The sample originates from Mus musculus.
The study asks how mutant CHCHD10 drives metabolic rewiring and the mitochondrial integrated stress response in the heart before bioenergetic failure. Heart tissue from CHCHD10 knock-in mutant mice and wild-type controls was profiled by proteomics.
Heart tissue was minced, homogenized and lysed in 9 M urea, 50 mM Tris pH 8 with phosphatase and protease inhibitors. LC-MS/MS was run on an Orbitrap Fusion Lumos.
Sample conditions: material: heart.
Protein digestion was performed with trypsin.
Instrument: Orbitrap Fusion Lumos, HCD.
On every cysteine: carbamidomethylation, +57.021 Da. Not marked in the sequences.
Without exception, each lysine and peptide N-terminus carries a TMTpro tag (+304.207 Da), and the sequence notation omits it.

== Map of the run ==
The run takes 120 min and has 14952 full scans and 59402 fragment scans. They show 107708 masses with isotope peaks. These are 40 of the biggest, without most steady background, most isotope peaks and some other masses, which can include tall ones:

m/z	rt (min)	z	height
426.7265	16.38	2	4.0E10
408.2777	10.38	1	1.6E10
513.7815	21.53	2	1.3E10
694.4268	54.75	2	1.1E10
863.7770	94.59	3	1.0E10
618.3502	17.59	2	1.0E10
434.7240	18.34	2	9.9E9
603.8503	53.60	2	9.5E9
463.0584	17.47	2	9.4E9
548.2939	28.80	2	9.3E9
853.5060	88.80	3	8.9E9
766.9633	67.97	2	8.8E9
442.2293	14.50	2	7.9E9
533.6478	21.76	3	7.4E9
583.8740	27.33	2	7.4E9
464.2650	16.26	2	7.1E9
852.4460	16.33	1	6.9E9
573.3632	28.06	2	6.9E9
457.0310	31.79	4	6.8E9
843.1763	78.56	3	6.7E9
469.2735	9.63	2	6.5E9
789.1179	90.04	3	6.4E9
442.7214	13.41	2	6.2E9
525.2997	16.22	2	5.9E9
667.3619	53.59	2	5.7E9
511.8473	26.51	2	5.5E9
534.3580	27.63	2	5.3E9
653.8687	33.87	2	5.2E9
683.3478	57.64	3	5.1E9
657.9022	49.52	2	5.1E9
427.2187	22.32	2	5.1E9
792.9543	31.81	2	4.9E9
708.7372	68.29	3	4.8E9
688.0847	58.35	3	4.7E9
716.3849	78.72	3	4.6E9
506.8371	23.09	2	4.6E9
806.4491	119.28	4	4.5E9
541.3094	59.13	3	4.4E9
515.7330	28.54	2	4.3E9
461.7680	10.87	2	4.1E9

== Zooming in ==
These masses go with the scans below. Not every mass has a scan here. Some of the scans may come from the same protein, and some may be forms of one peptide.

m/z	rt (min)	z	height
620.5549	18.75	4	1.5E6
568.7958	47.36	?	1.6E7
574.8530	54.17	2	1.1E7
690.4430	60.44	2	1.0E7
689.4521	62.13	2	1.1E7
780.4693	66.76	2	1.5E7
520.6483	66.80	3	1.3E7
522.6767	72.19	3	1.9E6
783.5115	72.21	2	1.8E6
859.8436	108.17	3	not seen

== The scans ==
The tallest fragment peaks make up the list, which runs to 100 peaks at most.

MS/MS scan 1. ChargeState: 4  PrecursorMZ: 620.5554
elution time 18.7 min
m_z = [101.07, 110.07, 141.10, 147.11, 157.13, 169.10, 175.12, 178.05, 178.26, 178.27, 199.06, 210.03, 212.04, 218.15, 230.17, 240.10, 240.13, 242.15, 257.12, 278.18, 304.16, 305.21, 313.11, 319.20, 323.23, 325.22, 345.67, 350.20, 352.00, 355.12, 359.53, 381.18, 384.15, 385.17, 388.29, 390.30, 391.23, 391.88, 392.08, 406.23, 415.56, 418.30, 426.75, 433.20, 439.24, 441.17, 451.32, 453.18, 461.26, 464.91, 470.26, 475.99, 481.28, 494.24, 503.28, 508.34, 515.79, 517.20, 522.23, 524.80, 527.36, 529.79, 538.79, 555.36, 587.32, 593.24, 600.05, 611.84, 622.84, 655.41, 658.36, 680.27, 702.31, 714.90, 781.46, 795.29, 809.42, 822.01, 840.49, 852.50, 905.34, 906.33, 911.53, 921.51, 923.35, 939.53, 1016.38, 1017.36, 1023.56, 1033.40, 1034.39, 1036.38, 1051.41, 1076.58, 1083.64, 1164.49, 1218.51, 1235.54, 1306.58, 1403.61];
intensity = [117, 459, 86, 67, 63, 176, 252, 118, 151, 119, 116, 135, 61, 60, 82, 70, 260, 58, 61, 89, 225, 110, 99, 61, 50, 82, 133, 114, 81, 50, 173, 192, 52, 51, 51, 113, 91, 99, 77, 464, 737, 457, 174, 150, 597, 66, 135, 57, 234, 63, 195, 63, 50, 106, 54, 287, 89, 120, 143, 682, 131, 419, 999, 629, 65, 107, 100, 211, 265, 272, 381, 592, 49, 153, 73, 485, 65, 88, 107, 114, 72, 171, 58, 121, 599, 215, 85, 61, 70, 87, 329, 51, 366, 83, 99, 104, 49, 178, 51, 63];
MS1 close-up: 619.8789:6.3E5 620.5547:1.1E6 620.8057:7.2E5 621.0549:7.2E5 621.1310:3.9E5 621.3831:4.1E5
Peptide call: IHPEASHPAAIQQDSCEER
Confidence: 99%
Source protein: Protein Niban 1 (Niban1, Q3UW53)
Assignments: [(101.07, "immonium Q"), (110.07, "immonium H"), (141.10, "internal PA-CO"), (169.10, "internal PA"), (175.12, "y1"), (240.13, "internal PAA"), (242.15, "internal IQ"), (257.12, "internal QQ"), (278.18, "b2^2"), (304.16, "y2"), (305.21, "intact tag"), (359.53, "b7^3"), (385.17, "internal PEAS"), (390.30, "a1"), (391.23, "b4^2"), (391.88, "b8^3"), (415.56, "b9^3"), (418.30, "b1"), (426.75, "b5^2"), (433.20, "y3"), (439.24, "b10^3"), (453.18, "y7-H2O^2"), (461.26, "b6-H2O^2"), (470.26, "b6^2"), (481.28, "internal PAAIQ"), (517.20, "y8-H2O^2"), (522.23, "internal PEASH"), (527.36, "a2"), (529.79, "b7-H2O^2"), (538.79, "b7^2"), (555.36, "b2"), (587.32, "b8^2"), (593.24, "y4"), (622.84, "b9^2"), (658.36, "b10^2"), (680.27, "y5"), (702.31, "y12^2"), (714.90, "b11^2"), (781.46, "b4"), (795.29, "y6"), (852.50, "b5"), (905.34, "y7-H2O"), (906.33, "y7-NH3"), (911.53, "a6"), (921.51, "b6-H2O"), (923.35, "y7"), (939.53, "b6"), (1033.40, "y8-H2O"), (1034.39, "y8-NH3"), (1051.41, "y8"), (1076.58, "b7"), (1164.49, "y9"), (1218.51, "y10-NH3"), (1235.54, "y10"), (1403.61, "y12")]

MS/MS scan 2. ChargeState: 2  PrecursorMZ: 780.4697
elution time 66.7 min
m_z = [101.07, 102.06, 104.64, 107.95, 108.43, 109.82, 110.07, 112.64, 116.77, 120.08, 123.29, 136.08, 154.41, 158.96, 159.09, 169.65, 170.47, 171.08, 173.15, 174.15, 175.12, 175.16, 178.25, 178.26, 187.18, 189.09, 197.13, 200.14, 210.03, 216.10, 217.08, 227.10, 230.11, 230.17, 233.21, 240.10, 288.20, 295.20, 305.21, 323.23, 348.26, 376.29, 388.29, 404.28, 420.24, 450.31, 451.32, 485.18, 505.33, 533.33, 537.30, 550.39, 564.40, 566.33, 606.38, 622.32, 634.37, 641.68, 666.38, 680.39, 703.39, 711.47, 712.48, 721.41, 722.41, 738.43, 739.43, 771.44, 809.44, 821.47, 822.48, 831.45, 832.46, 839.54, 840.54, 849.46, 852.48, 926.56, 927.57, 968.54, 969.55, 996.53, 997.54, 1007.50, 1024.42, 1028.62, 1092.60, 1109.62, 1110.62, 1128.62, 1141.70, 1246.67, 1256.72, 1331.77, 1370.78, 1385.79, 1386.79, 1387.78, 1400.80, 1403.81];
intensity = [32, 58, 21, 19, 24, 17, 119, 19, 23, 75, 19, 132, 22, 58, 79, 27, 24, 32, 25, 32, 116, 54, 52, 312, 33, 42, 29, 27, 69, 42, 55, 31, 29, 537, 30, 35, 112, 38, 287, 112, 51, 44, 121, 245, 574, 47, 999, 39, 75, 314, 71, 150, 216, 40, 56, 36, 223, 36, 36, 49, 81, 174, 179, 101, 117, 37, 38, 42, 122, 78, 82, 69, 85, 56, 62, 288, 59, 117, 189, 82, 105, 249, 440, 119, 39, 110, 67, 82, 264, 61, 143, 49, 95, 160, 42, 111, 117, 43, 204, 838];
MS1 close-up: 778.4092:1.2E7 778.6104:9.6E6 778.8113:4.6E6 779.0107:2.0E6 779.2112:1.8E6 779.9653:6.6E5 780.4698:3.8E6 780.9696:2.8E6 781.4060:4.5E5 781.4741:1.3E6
Peptide call: DLTSQFLK
Confidence: 99%
Source protein: Protein Niban 1 (Niban1, Q3UW53)
Assignments: [(101.07, "immonium Q"), (120.08, "immonium F"), (305.21, "intact tag"), (420.24, "b1"), (451.32, "y1"), (505.33, "a2"), (533.33, "b2"), (564.40, "y2"), (606.38, "a3"), (634.37, "b3"), (703.39, "b4-H2O"), (711.47, "y3"), (721.41, "b4"), (821.47, "a5"), (822.48, "a5 M+1"), (831.45, "b5-H2O"), (839.54, "y4"), (849.46, "b5"), (926.56, "y5"), (968.54, "a6"), (996.53, "b6"), (1092.60, "b7-NH3"), (1109.62, "b7")]

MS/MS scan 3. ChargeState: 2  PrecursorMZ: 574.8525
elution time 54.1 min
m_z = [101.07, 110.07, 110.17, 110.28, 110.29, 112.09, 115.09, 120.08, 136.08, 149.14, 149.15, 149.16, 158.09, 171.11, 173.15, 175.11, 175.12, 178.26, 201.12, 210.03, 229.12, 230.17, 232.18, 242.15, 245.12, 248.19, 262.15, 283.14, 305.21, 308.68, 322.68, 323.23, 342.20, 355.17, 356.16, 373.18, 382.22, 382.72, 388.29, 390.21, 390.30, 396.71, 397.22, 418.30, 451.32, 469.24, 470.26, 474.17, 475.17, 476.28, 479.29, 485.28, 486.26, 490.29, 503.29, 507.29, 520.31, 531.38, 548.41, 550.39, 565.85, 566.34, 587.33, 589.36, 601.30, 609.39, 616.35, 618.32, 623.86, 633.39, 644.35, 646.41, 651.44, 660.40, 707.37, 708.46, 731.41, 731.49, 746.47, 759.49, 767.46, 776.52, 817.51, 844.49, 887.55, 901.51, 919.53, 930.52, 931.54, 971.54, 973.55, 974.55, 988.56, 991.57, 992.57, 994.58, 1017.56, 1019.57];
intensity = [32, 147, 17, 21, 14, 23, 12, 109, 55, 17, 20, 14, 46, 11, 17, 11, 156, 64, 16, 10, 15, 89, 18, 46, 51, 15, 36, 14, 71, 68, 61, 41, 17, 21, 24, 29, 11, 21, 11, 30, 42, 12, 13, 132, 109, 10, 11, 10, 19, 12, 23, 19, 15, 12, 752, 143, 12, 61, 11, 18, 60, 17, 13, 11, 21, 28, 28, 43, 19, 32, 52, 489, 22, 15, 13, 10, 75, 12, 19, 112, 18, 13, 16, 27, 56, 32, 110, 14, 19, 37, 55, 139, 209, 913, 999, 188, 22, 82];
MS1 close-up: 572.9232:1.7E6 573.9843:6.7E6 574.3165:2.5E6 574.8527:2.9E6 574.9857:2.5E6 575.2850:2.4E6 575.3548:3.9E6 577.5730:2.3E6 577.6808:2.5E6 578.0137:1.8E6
Peptide call: LLDLQSR
Confidence: 99%
Source protein: Protein Niban 1 (Niban1, Q3UW53)
Assignments: [(101.07, "immonium Q"), (112.09, "immonium R-NH3"), (158.09, "y1-NH3"), (175.12, "y1"), (245.12, "y2-NH3"), (262.15, "y2"), (305.21, "intact tag"), (342.20, "internal LDL"), (373.18, "y3-NH3"), (390.21, "y3"), (390.30, "a1"), (418.30, "b1"), (470.26, "internal LDLQ"), (485.28, "y4-H2O"), (486.26, "y4-NH3"), (503.29, "y4"), (531.38, "b2"), (565.85, "precursor-H2O^2"), (566.34, "precursor-NH3^2"), (601.30, "y5-NH3"), (618.32, "y5"), (646.41, "b3"), (731.41, "y6"), (731.49, "a4"), (759.49, "b4"), (887.55, "b5")]

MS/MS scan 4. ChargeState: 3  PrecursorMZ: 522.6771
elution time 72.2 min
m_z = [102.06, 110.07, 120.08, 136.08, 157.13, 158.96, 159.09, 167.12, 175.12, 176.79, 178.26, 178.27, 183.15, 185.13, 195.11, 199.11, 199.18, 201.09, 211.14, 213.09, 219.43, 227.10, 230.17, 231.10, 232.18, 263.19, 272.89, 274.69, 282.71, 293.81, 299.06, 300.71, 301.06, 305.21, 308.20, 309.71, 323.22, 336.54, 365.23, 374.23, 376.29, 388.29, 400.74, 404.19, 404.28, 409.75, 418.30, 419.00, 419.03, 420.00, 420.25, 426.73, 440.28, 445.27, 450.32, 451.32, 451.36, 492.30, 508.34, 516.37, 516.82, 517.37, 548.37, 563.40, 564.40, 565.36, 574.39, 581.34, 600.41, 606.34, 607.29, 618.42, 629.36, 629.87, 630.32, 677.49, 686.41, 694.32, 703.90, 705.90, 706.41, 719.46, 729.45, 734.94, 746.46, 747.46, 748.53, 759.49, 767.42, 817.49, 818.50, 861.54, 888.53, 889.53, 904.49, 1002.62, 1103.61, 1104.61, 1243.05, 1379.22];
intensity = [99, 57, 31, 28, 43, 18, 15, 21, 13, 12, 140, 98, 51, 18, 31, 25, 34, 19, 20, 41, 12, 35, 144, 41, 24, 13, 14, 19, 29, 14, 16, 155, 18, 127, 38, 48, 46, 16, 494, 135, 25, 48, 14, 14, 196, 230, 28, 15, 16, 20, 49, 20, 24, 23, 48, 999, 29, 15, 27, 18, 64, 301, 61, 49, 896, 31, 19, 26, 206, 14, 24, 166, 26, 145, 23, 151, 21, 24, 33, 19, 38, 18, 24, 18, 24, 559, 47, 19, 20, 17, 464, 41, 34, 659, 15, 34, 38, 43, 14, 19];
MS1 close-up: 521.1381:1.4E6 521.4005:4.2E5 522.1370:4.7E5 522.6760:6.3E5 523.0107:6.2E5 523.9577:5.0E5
Peptide call: VITEAAILK
Confidence: 99%
Source protein: Protein Niban 1 (Niban1, Q3UW53)
Assignments: [(102.06, "immonium E"), (157.13, "internal AI-CO"), (185.13, "internal AI"), (201.09, "internal EA"), (213.09, "internal TE-H2O"), (231.10, "internal TE"), (282.71, "y2^2"), (305.21, "intact tag"), (376.29, "a1"), (404.28, "b1"), (451.32, "y1"), (516.82, "y7-NH3^2"), (517.37, "b2"), (564.40, "y2"), (600.41, "b3-H2O"), (618.42, "b3"), (677.49, "y3"), (719.46, "a4"), (729.45, "b4-H2O"), (747.46, "b4"), (748.53, "y4"), (818.50, "b5"), (861.54, "a6"), (889.53, "b6"), (1002.62, "b7")]

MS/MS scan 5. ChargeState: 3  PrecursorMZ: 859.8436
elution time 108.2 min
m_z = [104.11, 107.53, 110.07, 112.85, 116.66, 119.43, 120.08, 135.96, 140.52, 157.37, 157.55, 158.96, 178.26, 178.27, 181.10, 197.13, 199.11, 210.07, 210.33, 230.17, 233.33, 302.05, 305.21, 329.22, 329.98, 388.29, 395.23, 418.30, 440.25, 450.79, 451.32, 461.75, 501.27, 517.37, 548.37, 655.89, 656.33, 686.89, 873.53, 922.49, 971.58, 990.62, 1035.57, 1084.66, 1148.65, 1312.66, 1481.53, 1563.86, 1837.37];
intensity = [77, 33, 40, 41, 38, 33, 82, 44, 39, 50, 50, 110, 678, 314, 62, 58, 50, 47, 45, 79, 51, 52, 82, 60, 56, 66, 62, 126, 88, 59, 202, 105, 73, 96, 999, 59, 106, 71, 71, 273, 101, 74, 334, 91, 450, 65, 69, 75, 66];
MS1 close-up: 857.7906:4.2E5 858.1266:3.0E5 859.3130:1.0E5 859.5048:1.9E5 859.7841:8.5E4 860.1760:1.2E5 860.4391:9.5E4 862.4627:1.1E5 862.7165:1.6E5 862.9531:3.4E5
Peptide call: LVM[Oxidation]EELLPTLQTDLLPK
Confidence: 99%
Source protein: Protein Niban 1 (Niban1, Q3UW53)
Assignments: [(181.10, "internal PT-H2O"), (199.11, "internal PT"), (305.21, "intact tag"), (418.30, "b1"), (440.25, "internal PTLQ"), (451.32, "y1"), (517.37, "b2"), (548.37, "y2"), (656.33, "internal PTLQTD"), (922.49, "b5"), (971.58, "b6-CH4SO"), (990.62, "y6"), (1035.57, "b6"), (1084.66, "b7-CH4SO"), (1148.65, "b7")]

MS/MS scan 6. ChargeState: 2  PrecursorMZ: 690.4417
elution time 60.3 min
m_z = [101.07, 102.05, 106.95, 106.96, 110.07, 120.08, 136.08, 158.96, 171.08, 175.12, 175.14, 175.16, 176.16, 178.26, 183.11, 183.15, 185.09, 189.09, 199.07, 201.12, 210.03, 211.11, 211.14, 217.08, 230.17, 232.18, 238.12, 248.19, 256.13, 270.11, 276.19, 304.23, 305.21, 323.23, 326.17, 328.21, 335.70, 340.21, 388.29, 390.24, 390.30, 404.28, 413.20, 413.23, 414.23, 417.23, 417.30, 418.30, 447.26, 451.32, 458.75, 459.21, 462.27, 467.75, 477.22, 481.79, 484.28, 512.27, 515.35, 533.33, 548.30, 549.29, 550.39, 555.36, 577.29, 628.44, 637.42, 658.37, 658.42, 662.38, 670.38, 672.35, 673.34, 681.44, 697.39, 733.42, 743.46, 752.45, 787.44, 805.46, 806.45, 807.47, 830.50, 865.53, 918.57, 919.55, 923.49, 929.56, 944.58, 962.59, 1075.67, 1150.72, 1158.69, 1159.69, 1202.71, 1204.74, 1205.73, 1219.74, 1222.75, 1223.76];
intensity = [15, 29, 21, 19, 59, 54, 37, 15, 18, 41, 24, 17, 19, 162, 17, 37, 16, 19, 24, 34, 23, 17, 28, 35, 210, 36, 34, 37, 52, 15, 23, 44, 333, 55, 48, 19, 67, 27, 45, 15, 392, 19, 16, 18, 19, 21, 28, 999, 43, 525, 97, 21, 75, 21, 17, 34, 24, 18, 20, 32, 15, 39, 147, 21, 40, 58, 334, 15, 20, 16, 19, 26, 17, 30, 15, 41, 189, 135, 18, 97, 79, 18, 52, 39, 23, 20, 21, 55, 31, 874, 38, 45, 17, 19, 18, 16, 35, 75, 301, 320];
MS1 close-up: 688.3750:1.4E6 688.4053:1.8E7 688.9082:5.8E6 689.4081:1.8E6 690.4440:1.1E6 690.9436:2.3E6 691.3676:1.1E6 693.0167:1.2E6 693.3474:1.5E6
Peptide call: LPLDSVK
Confidence: 98%
Source protein: Protein Niban 1 (Niban1, Q3UW53)
Assignments: [(183.15, "internal PL-CO"), (211.14, "internal PL"), (305.21, "intact tag"), (326.17, "internal PLD"), (390.30, "a1"), (413.20, "internal PLDS"), (418.30, "b1"), (451.32, "y1"), (481.79, "y6^2"), (512.27, "internal PLDSV"), (515.35, "b2"), (550.39, "y2"), (628.44, "b3"), (637.42, "y3"), (681.44, "precursor-H2O^2"), (743.46, "b4"), (752.45, "y4"), (830.50, "b5"), (865.53, "y5"), (929.56, "b6"), (944.58, "y6-H2O"), (962.59, "y6")]

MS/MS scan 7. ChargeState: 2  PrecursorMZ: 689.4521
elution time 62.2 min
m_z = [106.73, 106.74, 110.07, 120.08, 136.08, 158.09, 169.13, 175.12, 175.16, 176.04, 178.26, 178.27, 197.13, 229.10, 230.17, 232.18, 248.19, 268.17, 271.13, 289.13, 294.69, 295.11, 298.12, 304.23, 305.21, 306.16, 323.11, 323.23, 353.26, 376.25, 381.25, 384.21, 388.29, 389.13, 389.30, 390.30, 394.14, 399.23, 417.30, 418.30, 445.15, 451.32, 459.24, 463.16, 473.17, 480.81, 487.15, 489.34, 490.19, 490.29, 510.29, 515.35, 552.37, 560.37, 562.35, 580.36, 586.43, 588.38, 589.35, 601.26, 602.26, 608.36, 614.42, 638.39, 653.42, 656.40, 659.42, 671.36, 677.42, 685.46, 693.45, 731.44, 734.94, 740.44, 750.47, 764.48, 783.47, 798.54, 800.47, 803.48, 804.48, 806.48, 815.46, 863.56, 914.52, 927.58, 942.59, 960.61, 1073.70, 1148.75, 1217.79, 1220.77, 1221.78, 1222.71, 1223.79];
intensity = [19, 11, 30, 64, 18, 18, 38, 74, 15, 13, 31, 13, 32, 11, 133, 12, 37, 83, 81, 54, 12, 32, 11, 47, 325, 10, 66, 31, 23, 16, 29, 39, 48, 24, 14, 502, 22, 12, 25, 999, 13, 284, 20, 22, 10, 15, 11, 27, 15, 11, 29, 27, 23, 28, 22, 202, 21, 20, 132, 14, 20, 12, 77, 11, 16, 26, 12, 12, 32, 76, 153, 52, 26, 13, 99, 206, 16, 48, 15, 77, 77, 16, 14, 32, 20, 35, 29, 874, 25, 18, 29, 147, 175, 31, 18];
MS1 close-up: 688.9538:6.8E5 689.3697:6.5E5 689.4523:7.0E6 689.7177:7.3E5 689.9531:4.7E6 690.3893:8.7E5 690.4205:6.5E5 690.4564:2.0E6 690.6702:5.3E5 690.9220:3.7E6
Peptide call: IPVAIEK
Confidence: 65%
Not ruled out: LPVALEK, probability 35%
Source protein: Protein Niban 1 (Niban1, Q3UW53) (or a close relative)
Assignments (top candidate): [(169.13, "internal PV-CO"), (197.13, "internal PV"), (268.17, "internal PVA"), (305.21, "intact tag"), (381.25, "internal PVAI"), (390.30, "a1"), (418.30, "b1"), (451.32, "y1"), (480.81, "y6^2"), (510.29, "internal PVAIE"), (515.35, "b2"), (562.35, "y2-H2O"), (580.36, "y2"), (586.43, "a3"), (614.42, "b3"), (685.46, "b4"), (693.45, "y3"), (764.48, "y4"), (798.54, "b5"), (863.56, "y5"), (927.58, "b6"), (942.59, "y6-H2O"), (960.61, "y6")]

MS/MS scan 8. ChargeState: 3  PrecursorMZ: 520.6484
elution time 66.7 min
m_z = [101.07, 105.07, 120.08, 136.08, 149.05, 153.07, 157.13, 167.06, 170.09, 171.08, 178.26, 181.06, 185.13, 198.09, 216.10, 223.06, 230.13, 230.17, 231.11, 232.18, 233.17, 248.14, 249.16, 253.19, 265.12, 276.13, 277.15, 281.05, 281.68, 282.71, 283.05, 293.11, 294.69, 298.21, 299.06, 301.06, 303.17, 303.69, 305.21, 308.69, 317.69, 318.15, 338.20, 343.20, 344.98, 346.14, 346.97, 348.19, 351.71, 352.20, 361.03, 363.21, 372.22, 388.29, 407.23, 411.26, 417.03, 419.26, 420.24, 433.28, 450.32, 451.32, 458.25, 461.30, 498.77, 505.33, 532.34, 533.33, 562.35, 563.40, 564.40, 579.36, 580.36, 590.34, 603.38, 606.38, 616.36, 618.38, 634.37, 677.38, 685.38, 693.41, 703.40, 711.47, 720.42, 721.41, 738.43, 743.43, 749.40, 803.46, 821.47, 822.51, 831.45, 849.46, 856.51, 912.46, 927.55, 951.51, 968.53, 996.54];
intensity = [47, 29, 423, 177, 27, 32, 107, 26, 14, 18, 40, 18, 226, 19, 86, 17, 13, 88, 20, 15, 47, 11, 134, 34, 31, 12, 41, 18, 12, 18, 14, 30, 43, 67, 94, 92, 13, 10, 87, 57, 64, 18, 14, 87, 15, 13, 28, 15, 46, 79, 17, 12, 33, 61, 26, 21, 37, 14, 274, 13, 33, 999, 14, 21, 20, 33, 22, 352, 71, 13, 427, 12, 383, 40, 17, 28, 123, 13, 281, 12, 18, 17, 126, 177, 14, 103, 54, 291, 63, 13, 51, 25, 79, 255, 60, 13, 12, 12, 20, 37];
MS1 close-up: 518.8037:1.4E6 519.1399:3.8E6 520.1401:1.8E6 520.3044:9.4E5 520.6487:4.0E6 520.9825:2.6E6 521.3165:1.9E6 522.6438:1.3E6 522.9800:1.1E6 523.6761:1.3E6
Same neutral mass as scan 2, in a different charge state and at about the same time. Shared peaks include scan 2's b2, b3, b4, b5, b6, y1, y2 and y3.
Peptide call: DLTSQFLK
Confidence: 99%
Source protein: Protein Niban 1 (Niban1, Q3UW53)
Assignments: [(101.07, "immonium Q"), (120.08, "immonium F"), (198.09, "internal SQ-H2O"), (216.10, "internal SQ"), (248.14, "internal QF-CO"), (276.13, "internal QF"), (282.71, "y2^2"), (305.21, "intact tag"), (420.24, "b1"), (451.32, "y1"), (505.33, "a2"), (533.33, "b2"), (564.40, "y2"), (606.38, "a3"), (616.36, "b3-H2O"), (634.37, "b3"), (693.41, "a4"), (703.40, "b4-H2O"), (711.47, "y3"), (721.41, "b4"), (821.47, "a5"), (822.51, "y4-NH3"), (831.45, "b5-H2O"), (849.46, "b5"), (968.53, "a6"), (996.54, "b6")]

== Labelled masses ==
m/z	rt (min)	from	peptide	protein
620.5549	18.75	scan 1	IHPEASHPAAIQQDSCEER	Niban1
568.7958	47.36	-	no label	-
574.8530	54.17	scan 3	LLDLQSR	Niban1
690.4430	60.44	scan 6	LPLDSVK	Niban1
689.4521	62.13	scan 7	IPVAIEK (I or L uncertain)	Niban1 (or a close relative)
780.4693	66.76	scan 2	DLTSQFLK	Niban1
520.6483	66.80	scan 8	DLTSQFLK	Niban1
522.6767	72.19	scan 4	VITEAAILK	Niban1
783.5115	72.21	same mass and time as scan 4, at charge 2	VITEAAILK	Niban1
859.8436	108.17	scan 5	LVM[Oxidation]EELLPTLQTDLLPK	Niban1

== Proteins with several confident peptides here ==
- Scans 1, 2, 3, 4, 5, 6, 7 and 8: 7 peptides of Protein Niban 1 (Niban1, Q3UW53). These scans cover residues 53-60, 243-259, 398-404, 419-425, 468-474, 555-563 and 741-759 of its 926 residues. 1 of the peptides could also come from a close relative.